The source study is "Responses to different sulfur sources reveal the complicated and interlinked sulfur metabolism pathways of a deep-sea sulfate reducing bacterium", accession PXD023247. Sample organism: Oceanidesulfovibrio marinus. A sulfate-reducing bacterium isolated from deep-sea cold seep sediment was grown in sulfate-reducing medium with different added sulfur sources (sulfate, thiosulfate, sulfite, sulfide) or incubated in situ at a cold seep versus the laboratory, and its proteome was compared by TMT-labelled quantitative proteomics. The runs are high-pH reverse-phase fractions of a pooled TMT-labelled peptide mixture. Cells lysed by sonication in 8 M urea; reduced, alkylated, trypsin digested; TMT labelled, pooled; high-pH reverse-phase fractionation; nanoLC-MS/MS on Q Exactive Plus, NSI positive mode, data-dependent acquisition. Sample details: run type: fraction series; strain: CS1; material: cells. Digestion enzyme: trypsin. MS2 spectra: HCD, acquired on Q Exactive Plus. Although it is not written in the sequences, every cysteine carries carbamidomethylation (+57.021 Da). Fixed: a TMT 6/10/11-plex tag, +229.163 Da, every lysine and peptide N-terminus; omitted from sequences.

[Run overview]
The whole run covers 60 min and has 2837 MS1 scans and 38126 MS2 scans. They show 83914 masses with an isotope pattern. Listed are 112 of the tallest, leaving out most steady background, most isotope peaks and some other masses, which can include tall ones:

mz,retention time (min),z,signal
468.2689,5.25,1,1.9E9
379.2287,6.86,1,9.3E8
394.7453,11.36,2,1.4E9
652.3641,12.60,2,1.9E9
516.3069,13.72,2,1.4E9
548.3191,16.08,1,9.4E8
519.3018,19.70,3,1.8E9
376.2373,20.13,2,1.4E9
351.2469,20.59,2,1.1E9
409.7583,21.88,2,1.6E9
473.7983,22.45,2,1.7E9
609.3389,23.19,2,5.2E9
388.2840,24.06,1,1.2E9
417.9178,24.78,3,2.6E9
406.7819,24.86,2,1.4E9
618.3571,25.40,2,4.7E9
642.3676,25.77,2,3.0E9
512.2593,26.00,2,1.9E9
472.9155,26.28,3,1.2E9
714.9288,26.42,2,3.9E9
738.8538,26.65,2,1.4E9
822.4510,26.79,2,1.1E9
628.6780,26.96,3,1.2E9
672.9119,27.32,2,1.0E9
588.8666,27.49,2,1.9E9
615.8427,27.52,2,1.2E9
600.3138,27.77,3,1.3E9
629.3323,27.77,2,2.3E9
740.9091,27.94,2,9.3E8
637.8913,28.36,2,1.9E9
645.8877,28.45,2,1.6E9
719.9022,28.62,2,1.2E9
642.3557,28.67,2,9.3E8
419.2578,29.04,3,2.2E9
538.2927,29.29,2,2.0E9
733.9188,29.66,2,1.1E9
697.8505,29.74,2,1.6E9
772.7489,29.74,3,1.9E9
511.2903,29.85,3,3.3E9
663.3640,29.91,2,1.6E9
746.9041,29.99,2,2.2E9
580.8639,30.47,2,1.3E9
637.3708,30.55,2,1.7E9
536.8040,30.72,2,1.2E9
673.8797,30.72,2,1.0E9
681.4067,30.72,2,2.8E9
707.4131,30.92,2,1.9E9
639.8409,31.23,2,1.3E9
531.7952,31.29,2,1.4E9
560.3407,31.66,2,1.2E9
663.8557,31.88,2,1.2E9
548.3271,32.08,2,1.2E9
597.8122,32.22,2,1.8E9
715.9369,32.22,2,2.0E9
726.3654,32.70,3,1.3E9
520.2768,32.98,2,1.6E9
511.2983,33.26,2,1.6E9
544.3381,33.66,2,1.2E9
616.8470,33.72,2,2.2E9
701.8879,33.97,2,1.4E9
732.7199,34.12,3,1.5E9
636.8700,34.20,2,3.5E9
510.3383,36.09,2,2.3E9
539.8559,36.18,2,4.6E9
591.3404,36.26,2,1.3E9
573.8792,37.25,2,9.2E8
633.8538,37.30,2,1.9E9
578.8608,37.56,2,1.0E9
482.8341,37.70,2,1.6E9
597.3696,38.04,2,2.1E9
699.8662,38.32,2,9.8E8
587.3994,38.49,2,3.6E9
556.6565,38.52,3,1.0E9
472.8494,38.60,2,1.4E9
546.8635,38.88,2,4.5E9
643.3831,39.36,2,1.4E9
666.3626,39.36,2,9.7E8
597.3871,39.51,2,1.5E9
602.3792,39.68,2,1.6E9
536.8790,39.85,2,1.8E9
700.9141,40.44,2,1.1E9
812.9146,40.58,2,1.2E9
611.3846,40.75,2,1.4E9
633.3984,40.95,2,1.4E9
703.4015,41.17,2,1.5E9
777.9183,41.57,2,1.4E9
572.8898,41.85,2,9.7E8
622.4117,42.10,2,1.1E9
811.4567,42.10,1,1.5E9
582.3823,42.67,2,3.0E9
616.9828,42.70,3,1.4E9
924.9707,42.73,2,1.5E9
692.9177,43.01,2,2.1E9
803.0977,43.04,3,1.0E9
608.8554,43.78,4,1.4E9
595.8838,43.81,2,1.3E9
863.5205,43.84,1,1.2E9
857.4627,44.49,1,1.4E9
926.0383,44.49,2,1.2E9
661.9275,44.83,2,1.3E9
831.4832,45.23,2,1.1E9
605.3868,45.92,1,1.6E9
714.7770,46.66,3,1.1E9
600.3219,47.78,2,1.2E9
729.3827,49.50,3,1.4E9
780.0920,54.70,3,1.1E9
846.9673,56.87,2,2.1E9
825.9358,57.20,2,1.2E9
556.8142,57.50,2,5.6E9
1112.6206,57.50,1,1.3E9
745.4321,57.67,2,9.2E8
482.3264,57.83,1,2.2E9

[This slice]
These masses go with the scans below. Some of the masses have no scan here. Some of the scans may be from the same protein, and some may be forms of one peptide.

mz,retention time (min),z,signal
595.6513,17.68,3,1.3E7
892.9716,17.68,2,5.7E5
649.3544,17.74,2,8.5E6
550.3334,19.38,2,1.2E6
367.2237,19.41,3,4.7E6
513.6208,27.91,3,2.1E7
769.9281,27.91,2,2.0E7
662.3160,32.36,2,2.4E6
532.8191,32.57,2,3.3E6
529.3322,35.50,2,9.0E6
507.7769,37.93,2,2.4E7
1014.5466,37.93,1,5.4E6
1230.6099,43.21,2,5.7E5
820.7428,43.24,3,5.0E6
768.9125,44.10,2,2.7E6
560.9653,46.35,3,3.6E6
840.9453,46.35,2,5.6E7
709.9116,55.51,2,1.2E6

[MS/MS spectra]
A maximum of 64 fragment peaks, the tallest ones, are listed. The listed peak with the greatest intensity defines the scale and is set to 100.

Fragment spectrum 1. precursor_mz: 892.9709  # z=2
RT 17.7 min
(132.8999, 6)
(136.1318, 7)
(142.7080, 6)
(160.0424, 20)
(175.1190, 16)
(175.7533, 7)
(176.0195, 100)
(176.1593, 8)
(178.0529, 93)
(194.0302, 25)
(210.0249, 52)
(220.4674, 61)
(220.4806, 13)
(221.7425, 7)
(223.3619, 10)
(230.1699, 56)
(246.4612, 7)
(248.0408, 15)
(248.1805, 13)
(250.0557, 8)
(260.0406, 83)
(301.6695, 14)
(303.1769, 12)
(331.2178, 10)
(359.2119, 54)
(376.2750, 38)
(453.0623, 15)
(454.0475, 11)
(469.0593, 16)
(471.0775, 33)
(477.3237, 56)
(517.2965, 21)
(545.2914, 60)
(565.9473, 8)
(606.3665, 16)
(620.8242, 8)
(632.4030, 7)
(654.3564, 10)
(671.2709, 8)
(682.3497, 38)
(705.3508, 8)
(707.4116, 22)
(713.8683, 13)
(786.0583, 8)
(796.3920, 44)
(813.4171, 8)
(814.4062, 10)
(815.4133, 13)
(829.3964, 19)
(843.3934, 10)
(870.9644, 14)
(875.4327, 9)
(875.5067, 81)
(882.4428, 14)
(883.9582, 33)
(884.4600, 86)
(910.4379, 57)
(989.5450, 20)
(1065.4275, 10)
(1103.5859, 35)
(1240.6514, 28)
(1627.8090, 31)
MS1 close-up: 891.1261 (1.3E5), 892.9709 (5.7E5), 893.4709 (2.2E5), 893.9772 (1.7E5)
Labelled peaks:
y1 +K 376.28
y2 +T 477.32
y3 +E 606.37
y4 +T 707.41
y6 +PA 875.51
y7 +N 989.55
y8 +N 1103.59
y9 +H 1240.65
y9²⁺ 620.82
y10²⁺ +W 713.87
b1 +E 359.21
b2 +W 545.29
b3 +H 682.35
b4 +N 796.39
b5 +N 910.44
y10-NH3²⁺ 705.35
a1 331.22
a2 517.30
a3 654.36
a5 882.44
parent-H2O²⁺ 883.96
parent-NH3²⁺ 884.46
cleaved tag 230.17
Peptide: EWHNNPATETK, 0.99
Protein: Formate dehydrogenase (DQK91_10885, A0A6P1ZG33)

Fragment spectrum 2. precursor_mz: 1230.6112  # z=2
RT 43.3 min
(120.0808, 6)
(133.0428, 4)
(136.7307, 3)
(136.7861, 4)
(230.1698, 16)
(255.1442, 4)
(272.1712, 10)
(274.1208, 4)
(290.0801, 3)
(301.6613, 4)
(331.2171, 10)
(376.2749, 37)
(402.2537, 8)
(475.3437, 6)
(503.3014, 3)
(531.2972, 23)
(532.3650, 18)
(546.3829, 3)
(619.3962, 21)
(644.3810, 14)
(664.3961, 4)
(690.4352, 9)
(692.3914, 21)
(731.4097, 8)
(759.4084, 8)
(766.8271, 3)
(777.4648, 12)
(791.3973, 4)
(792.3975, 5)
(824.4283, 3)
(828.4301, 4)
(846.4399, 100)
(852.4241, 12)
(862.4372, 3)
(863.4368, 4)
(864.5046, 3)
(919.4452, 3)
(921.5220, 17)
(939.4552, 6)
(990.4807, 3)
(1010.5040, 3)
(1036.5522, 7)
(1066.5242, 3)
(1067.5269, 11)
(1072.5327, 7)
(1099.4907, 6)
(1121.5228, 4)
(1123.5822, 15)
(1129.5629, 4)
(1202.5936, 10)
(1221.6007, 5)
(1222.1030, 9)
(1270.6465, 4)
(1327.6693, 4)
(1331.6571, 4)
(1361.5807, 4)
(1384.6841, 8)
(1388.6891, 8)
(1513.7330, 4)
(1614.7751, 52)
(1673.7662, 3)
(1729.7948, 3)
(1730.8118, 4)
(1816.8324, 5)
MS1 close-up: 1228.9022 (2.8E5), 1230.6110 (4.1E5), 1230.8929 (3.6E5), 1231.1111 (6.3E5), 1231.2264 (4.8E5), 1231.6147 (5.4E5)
Labelled peaks:
y2 +PR 272.17
y6 759.41
y7 +C 919.45
y8 +A 990.48
y9 +M 1121.52
y11 +PI 1331.66
y12 +G 1388.69
y14 +PE 1614.78
y15 +D 1729.79
y16 +S 1816.83
b1 +T 331.22
b2 +A 402.25
b3 +E 531.30
b4 +L 644.38
b5 +S 731.41
b6 +D 846.44
b8 +PE 1072.53
b9 +G 1129.56
y2-NH3 255.14
b6-H2O 828.43
a3 503.30
parent-H2O²⁺ 1221.60
parent-NH3²⁺ 1222.10
imm. C(cam) 133.04
cleaved tag 230.17
y15 M+1 1730.81
Peptide: TAELSDPEGPIMACPYNIPR, 0.99
Protein: Formate dehydrogenase (DQK91_10885, A0A6P1ZG33)

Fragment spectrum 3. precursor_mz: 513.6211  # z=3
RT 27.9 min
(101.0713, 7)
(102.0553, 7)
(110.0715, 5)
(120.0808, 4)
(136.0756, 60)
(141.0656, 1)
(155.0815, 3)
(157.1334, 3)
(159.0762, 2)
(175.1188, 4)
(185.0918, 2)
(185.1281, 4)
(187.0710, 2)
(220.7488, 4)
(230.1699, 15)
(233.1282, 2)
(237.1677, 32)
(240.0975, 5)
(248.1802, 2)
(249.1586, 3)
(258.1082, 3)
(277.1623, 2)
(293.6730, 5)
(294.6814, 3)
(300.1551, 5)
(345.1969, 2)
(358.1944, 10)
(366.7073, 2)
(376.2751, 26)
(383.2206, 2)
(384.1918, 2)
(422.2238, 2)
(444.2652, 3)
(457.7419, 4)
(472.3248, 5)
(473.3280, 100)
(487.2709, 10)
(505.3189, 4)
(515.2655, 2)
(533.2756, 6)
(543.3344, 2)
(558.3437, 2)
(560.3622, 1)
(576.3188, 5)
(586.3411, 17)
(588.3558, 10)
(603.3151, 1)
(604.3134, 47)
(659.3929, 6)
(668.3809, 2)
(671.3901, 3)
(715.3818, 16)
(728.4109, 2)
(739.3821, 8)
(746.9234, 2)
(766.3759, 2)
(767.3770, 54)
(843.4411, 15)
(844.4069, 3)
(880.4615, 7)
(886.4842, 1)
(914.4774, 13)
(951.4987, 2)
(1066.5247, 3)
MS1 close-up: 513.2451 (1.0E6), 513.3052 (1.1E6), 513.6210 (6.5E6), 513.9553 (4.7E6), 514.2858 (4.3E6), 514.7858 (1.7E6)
Labelled peaks:
y1 +K 376.28
y2 +P 473.33
y2²⁺ 237.17
y3 +D 588.36
y3²⁺ 294.68
y4 +A 659.39
b1 +D 345.20
b3 +TS 533.28
b4 +A 604.31
b5 +Y 767.38
b6 +L 880.46
b7 +A 951.50
b8 +D 1066.52
b3-H2O 515.27
a4 576.32
a5 739.38
int(SA-H2O) 141.07
int(LA-CO) 157.13
int(SA) 159.08
int(LA) 185.13
int(AD) 187.07
int(LAD) 300.16
imm. Y 136.08
cleaved tag 230.17
Peptide: DTSAYLADPK, 0.99
Protein: HD domain-containing protein (E8L03_18110, A0ABX6NJG6)

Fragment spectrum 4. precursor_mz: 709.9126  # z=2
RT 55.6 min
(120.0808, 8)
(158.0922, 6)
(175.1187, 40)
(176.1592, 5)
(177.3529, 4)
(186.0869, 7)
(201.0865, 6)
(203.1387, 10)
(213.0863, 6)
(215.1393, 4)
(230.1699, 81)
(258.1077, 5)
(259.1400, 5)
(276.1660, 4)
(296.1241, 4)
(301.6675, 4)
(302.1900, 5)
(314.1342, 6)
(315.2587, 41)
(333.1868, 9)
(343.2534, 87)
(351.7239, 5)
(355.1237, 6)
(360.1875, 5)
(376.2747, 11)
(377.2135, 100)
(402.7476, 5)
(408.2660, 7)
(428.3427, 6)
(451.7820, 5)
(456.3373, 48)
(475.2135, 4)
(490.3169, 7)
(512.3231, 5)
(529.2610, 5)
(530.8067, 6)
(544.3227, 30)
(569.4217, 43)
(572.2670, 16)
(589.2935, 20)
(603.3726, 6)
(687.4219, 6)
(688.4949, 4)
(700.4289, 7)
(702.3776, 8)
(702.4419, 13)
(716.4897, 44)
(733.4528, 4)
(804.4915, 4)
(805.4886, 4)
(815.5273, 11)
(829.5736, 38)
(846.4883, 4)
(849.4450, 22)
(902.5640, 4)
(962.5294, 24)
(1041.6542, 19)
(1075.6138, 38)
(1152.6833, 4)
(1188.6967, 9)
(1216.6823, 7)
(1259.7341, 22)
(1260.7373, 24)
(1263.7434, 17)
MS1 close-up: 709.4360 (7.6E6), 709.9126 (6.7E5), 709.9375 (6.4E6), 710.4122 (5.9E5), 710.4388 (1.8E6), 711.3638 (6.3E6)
Labelled peaks:
y2 +IA 203.14
b1 +L 343.25
b2 +I 456.34
b3 +M[+15.9949] 603.37
b4 +V 702.44
b5 +L 815.53
b6 +S 902.56
b9 +NAE 1216.68
b9-CH4SO 1152.68
a1 315.26
a2 428.34
cleaved tag 230.17
Peptide: LIM[+15.9949]VLSNAEIA, 0.80
Protein: HD domain-containing protein (E8L03_18110, A0ABX6NJG6), if the peptide is right

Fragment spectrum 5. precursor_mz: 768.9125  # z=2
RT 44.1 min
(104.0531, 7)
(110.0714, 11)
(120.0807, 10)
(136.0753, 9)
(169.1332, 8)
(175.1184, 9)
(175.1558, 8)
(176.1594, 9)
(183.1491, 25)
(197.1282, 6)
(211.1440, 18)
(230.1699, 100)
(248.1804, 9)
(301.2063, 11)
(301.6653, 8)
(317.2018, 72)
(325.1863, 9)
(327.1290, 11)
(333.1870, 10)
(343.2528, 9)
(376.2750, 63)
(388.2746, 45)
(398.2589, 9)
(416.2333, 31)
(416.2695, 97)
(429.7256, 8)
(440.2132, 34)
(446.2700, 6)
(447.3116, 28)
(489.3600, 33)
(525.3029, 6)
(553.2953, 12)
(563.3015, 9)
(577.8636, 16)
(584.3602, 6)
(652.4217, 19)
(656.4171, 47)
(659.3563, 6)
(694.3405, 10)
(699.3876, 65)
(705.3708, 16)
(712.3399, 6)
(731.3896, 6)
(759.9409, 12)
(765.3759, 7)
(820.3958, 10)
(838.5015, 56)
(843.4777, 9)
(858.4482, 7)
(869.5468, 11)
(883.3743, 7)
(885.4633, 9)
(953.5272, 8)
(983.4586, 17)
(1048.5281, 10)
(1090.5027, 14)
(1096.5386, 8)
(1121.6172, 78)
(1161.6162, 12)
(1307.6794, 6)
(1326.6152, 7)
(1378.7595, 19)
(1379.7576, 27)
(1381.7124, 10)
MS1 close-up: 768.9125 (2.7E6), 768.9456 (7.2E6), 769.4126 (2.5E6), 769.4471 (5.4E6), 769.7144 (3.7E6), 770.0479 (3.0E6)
Labelled peaks: no assignments
Peptide: not identified

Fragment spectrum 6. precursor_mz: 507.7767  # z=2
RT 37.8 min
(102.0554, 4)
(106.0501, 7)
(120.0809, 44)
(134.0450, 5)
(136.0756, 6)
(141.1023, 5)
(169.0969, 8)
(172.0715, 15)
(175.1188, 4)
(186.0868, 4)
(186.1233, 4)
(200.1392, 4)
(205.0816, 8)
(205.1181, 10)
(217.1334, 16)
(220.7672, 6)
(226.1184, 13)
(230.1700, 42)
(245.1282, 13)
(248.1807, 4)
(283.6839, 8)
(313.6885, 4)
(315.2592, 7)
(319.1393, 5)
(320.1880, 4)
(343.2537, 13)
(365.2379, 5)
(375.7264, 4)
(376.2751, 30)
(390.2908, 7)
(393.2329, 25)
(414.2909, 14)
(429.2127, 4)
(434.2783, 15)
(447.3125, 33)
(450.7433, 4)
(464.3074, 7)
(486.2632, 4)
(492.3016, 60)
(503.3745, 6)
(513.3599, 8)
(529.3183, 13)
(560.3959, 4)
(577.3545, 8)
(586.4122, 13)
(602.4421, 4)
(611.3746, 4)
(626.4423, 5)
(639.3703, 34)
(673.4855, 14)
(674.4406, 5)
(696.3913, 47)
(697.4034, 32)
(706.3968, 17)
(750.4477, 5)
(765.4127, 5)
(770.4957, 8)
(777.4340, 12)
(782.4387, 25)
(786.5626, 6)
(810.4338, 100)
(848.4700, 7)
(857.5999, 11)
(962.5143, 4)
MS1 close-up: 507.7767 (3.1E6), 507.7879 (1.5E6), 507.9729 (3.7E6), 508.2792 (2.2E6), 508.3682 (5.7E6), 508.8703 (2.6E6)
Labelled peaks:
y1 +S 106.05
y2 +V 205.12
b1 +Y 393.23
b2 +V 492.30
b3 +F 639.37
b4 +G 696.39
b5 +N 810.43
a1 365.24
a2 464.31
a3 611.37
a5 782.44
int(GN) 172.07
int(FGN) 319.14
imm. F 120.08
imm. Y 136.08
cleaved tag 230.17
Peptide: YVFGNVS, 0.98
Protein: Outer membrane lipid asymmetry maintenance protein MlaD (mlaD, A0A6P1ZKG5)

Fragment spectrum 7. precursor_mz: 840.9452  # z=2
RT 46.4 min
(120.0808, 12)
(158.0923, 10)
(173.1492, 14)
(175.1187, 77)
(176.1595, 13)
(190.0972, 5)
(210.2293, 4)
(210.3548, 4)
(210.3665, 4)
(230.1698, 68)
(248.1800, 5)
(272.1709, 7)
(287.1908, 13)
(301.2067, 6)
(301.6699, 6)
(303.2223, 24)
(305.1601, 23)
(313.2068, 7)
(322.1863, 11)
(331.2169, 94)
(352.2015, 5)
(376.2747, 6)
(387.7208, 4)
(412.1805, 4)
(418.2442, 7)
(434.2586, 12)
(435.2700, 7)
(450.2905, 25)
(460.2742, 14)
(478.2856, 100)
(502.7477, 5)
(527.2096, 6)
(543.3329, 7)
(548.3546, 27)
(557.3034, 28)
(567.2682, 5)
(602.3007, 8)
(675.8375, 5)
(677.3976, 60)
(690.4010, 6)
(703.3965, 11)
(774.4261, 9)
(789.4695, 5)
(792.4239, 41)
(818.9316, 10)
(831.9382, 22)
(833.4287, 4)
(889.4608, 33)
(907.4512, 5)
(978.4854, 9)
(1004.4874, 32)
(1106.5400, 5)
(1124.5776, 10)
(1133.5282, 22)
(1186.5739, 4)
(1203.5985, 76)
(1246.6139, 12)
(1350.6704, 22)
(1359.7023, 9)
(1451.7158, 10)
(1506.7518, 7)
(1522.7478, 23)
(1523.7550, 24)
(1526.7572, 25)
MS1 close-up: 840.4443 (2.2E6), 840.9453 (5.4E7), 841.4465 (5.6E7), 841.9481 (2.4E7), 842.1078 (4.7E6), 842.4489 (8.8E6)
Labelled peaks:
y1 +R 175.12
y2 +F 322.19
y3 +L 435.27
y4 +L 548.35
y5 +E 677.40
y6 +D 792.42
y7 +D 907.45
y8 +A 978.49
y9 +Q 1106.54
y10 +P 1203.60
y10²⁺ 602.30
y11 +F 1350.67
y11²⁺ 675.84
b1 +T 331.22
b2 +F 478.29
b4 +PQ 703.40
b5 +A 774.43
b6 +D 889.46
b7 +D 1004.49
b8 +E 1133.53
b9 +L 1246.61
b10 +L 1359.70
b11 +F 1506.75
y1-NH3 158.09
y2-NH3 305.16
y3-NH3 418.24
y10-NH3 1186.57
b2-H2O 460.27
a1 303.22
a2 450.29
parent-H2O²⁺ 831.94
int(PQAD) 412.18
int(PQADD) 527.21
imm. F 120.08
cleaved tag 230.17
Peptide: TFPQADDELLFR, 0.99
Protein: HD domain-containing protein (E8L03_18110, A0ABX6NJG6)

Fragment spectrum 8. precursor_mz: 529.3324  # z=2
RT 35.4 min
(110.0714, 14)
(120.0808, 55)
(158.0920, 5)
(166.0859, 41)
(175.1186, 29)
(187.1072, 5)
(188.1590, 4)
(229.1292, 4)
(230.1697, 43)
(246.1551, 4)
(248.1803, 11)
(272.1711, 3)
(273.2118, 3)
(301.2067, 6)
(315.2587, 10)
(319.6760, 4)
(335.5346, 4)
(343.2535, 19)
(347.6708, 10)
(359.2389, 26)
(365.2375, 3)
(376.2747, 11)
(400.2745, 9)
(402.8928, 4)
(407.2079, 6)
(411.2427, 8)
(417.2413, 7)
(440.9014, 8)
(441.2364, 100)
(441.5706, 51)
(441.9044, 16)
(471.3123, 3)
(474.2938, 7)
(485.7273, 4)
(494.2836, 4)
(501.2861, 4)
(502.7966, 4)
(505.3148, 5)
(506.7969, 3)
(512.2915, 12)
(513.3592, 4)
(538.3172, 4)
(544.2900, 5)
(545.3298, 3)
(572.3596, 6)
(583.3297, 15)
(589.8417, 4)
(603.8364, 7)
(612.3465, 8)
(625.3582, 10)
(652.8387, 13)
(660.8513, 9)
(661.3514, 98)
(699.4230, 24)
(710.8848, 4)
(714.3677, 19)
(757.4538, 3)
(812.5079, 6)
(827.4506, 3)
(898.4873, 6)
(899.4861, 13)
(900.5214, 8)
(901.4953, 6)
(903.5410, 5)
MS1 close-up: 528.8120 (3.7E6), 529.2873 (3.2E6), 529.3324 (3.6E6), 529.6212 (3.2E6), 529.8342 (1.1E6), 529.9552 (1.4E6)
Labelled peaks:
y1 +R 175.12
y2 +A 246.16
y3 +L 359.24
y7 757.45
b1 +A 301.21
b2 +V 400.27
b3 +L 513.36
b5 +AD 699.42
b6 +L 812.51
y1-NH3 158.09
y2-NH3 229.13
a1 273.21
cleaved tag 230.17
Peptide: AVLADLAR, 0.90
Protein: MinD/ParA family protein (DQK91_19180, A0A6P1ZBG2)

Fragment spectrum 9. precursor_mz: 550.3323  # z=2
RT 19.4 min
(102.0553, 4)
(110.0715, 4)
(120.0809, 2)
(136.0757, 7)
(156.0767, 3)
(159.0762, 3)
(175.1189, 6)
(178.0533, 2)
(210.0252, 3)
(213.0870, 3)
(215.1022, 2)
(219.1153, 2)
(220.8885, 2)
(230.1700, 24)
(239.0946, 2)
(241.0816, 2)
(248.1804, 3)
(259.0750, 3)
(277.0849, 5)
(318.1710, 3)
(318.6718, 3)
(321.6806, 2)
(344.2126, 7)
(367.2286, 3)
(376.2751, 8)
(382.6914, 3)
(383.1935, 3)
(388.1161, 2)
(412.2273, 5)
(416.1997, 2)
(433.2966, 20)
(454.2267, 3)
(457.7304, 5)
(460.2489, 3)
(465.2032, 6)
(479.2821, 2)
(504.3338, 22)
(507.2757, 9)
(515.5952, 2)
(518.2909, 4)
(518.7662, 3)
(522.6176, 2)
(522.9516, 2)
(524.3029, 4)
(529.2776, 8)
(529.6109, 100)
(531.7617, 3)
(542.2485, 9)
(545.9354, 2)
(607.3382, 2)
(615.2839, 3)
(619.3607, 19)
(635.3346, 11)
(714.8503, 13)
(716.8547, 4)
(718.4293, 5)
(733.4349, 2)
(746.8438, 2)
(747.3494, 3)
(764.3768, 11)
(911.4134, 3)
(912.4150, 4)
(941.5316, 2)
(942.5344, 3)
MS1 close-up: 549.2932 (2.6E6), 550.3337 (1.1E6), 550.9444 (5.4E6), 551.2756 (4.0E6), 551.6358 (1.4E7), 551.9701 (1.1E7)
Labelled peaks:
y1 +R 175.12
y7 733.43
b1 +H 367.23
imm. H 110.07
imm. F 120.08
cleaved tag 230.17
Peptide: HAVAVFAR, 0.90
Protein: MinD/ParA family protein (DQK91_19180, A0A6P1ZBG2)

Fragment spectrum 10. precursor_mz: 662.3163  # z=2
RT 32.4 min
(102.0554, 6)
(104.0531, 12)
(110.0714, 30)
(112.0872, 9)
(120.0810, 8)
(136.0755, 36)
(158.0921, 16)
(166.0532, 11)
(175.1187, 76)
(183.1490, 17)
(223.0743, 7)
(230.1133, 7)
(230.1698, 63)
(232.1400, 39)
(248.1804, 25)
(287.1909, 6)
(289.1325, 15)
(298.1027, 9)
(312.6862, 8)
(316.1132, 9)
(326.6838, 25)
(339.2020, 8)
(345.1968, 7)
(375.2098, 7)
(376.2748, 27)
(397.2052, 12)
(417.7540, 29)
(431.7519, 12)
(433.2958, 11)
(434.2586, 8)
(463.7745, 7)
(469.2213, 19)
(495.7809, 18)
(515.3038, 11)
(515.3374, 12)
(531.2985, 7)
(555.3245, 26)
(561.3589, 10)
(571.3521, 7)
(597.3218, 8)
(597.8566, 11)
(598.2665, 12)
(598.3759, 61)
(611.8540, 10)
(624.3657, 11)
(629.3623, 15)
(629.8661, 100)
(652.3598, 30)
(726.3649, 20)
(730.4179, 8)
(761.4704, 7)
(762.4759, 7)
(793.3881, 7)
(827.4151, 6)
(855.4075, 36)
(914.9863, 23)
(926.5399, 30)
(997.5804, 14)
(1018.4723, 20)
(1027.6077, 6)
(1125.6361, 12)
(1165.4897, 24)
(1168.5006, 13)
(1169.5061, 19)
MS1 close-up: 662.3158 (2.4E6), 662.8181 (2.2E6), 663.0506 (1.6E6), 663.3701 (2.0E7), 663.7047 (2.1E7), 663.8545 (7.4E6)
Labelled peaks:
y1 +R 175.12
y3 +YM 469.22
y4 +E 598.27
b1 +G 287.19
b2 +F 434.26
b3 +Y 597.32
b4 +E 726.36
b5 +E 855.41
b6 +Y 1018.47
y1-NH3 158.09
y2-NH3 289.13
a5 827.42
imm. E 102.06
imm. M 104.05
imm. R-NH3 112.09
imm. F 120.08
imm. Y 136.08
cleaved tag 230.17
Peptide: GFYEEYMR, 0.99
Protein: HD domain-containing protein (E8L03_18110, A0ABX6NJG6)

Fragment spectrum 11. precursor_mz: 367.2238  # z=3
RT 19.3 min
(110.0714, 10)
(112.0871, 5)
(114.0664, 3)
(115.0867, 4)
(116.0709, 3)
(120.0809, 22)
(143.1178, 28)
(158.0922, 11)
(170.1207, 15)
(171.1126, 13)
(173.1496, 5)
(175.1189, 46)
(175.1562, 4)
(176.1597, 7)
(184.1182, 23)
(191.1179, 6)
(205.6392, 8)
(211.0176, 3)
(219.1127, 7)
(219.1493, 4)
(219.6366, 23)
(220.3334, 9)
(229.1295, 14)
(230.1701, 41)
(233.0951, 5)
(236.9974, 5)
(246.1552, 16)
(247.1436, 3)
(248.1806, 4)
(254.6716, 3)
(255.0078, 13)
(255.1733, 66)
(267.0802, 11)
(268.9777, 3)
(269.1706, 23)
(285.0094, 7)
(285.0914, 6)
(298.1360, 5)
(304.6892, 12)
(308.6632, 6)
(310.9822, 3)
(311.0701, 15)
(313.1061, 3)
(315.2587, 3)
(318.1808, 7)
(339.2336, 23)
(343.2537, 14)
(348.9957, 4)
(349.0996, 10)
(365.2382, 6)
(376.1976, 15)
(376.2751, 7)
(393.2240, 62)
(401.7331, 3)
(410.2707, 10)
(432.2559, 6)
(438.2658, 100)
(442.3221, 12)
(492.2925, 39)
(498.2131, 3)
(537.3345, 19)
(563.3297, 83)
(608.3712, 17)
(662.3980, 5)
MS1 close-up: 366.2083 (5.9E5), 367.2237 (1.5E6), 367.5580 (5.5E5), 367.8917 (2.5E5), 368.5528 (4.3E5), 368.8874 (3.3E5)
Labelled peaks:
y1 +R 175.12
y2 +A 246.16
y3 +F 393.22
y4 +V 492.29
y5 +A 563.33
y6 +V 662.40
b1²⁺ +H 184.12
b2 +A 438.27
b2²⁺ 219.64
b3 +V 537.33
b3²⁺ 269.17
b4 +A 608.37
b4²⁺ 304.69
y1-NH3 158.09
y2-NH3 229.13
y3-NH3 376.20
a1 339.23
a2 410.27
int(AV-CO) 143.12
int(AV) 171.11
int(FA-CO) 191.12
int(FA) 219.11
int(VF-CO) 219.15
int(VF) 247.14
int(AVF) 318.18
imm. H 110.07
imm. R-NH3 112.09
imm. F 120.08
cleaved tag 230.17
Peptide: HAVAVFAR, 0.99
Protein: MinD/ParA family protein (DQK91_19180, A0A6P1ZBG2)

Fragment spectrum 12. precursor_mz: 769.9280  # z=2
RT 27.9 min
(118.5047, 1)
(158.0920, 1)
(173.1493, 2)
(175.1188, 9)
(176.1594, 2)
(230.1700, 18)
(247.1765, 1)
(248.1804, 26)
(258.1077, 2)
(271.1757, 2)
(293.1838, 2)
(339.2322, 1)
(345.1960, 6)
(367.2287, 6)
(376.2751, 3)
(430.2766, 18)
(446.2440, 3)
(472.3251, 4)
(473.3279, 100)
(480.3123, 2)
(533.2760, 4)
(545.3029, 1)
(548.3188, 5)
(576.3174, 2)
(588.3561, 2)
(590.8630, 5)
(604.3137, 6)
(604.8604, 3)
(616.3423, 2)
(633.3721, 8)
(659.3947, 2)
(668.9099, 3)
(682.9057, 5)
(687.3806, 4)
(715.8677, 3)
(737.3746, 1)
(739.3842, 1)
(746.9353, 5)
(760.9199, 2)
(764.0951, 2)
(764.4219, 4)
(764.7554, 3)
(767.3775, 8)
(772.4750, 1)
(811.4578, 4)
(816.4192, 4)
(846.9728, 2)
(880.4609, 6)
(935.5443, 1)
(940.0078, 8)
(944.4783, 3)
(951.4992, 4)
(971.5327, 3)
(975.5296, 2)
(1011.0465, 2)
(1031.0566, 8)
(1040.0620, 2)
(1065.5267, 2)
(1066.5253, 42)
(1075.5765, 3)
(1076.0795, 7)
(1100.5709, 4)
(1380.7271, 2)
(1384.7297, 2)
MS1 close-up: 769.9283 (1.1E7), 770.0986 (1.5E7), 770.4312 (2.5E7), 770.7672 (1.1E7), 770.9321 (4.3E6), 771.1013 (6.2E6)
The same neutral mass as scan 3, in a different charge state and at about the same time. Shared peaks include scan 3's b5, b6, b7, b8, y1, y2, y3 and y4.
Labelled peaks:
y1 +K 376.28
y2 +P 473.33
y3 +D 588.36
y4 +A 659.39
y5 +L 772.48
y6 +Y 935.54
b1 +D 345.20
b2 +T 446.24
b3 +S 533.28
b4 +A 604.31
b5 +Y 767.38
b6 +L 880.46
b7 +A 951.50
b8 +D 1066.53
a4 576.32
a5 739.38
parent-H2O²⁺ 760.92
cleaved tag 230.17
Peptide: DTSAYLADPK, 0.99
Protein: HD domain-containing protein (E8L03_18110, A0ABX6NJG6)

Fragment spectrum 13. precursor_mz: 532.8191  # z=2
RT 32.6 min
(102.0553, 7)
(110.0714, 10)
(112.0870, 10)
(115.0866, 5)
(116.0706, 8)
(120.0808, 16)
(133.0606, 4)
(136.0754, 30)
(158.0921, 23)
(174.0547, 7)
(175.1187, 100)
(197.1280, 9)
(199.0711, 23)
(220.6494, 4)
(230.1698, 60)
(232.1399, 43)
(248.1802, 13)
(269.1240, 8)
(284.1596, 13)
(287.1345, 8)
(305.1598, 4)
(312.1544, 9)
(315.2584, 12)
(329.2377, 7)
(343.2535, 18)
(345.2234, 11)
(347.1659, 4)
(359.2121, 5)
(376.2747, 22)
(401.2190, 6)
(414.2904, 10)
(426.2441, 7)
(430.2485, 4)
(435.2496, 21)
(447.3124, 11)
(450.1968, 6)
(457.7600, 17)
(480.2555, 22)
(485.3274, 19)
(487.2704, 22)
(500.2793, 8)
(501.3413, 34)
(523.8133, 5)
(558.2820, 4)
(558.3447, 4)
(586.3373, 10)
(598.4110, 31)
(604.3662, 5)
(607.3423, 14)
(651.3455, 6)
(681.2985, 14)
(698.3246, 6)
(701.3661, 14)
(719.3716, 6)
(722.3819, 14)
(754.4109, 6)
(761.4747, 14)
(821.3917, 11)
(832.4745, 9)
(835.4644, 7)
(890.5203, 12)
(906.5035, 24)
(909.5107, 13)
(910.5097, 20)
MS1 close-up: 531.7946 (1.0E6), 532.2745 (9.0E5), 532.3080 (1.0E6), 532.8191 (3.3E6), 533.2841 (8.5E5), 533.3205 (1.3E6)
Labelled peaks:
y1 +R 175.12
y5 651.35
y6 +A 722.38
b1 +I 343.25
b2 +A 414.29
b3 +A 485.33
b5 +YI 761.47
b6 +Q[+0.9840] 890.52
y1-NH3 158.09
y2-NH3 287.13
a1 315.26
parent-H2O²⁺ 523.81
imm. R-NH3 112.09
imm. Y 136.08
cleaved tag 230.17
Peptide: IAAYIQ[+0.9840]R, 0.95
Protein: HD domain-containing protein (E8L03_18110, A0ABX6NJG6)

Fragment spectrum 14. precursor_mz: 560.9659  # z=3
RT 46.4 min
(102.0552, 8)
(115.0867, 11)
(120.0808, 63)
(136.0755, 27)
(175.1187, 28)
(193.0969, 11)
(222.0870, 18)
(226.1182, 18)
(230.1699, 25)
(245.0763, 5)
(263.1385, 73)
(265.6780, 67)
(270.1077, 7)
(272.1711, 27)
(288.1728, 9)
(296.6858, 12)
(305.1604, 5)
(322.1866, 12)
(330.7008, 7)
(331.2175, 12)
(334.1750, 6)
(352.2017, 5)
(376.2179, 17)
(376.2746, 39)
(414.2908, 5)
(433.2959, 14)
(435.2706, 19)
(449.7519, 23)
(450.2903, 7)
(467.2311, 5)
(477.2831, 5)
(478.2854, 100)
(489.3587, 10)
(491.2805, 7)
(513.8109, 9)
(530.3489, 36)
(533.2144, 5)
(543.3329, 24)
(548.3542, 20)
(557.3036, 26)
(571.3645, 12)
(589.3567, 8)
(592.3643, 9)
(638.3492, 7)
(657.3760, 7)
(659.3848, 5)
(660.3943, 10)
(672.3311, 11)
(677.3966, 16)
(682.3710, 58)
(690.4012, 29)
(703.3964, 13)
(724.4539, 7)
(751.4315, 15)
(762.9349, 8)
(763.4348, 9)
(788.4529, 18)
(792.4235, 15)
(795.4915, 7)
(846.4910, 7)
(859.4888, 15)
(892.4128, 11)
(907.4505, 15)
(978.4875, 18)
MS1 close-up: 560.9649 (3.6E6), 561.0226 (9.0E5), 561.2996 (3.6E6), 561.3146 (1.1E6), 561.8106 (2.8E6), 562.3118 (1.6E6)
The same neutral mass as scan 7, at another charge and at about the same time. Shared peaks include that scan's y1, y2, y3, y4, y5, y6, y7 and y8.
Labelled peaks:
y1 +R 175.12
y2 +F 322.19
y3 +L 435.27
y4 +L 548.35
y5 +E 677.40
y6 +D 792.42
y7 +D 907.45
y8 +A 978.49
b1 +T 331.22
b2 +F 478.29
b4 +PQ 703.40
y2-NH3 305.16
y5-H2O 659.38
a2 450.29
imm. E 102.06
imm. F 120.08
cleaved tag 230.17
Peptide: TFPQADDELLFR, 0.99
Protein: HD domain-containing protein (E8L03_18110, A0ABX6NJG6)

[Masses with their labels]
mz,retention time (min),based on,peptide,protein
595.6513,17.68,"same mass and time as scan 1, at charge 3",EWHNNPATETK,Formate dehydrogenase (A0A6P1ZG33)
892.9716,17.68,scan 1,EWHNNPATETK,Formate dehydrogenase (A0A6P1ZG33)
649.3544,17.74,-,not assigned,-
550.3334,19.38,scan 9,HAVAVFAR,MinD/ParA family protein (A0A6P1ZBG2)
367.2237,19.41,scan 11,HAVAVFAR,MinD/ParA family protein (A0A6P1ZBG2)
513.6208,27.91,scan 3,DTSAYLADPK,HD domain-containing protein (A0ABX6NJG6)
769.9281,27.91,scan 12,DTSAYLADPK,HD domain-containing protein (A0ABX6NJG6)
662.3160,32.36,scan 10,GFYEEYMR,HD domain-containing protein (A0ABX6NJG6)
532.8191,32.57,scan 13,IAAYIQ[+0.9840]R,HD domain-containing protein (A0ABX6NJG6)
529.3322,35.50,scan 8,AVLADLAR,MinD/ParA family protein (A0A6P1ZBG2)
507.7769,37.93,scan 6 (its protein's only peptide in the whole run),YVFGNVS,mlaD (rests on one peptide)
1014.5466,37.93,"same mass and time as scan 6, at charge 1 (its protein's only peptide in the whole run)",YVFGNVS,mlaD (rests on one peptide)
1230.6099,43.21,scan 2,TAELSDPEGPIMACPYNIPR,Formate dehydrogenase (A0A6P1ZG33)
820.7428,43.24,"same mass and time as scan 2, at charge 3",TAELSDPEGPIMACPYNIPR,Formate dehydrogenase (A0A6P1ZG33)
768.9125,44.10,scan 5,not assigned,-
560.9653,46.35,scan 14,TFPQADDELLFR,HD domain-containing protein (A0ABX6NJG6)
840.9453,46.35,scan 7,TFPQADDELLFR,HD domain-containing protein (A0ABX6NJG6)
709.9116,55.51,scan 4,LIM[+15.9949]VLSNAEIA (uncertain),"HD domain-containing protein (A0ABX6NJG6), if the peptide is right"

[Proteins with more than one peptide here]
- Scans 1 and 2: 2 peptides of Formate dehydrogenase (DQK91_10885, A0A6P1ZG33). These scans cover residues 24-34 and 108-127 of its 241 residues.
- Scans 3, 7, 10, 12, 13 and 14: 4 peptides of HD domain-containing protein (E8L03_18110, A0ABX6NJG6). These scans cover residues 79-86, 141-150, 155-161 and 182-193 of its 333 residues. Scan 4 may belong here too.
- Scans 8, 9 and 11: 2 peptides of MinD/ParA family protein (DQK91_19180, A0A6P1ZBG2). These scans cover residues 180-187 and 324-331 of its 466 residues.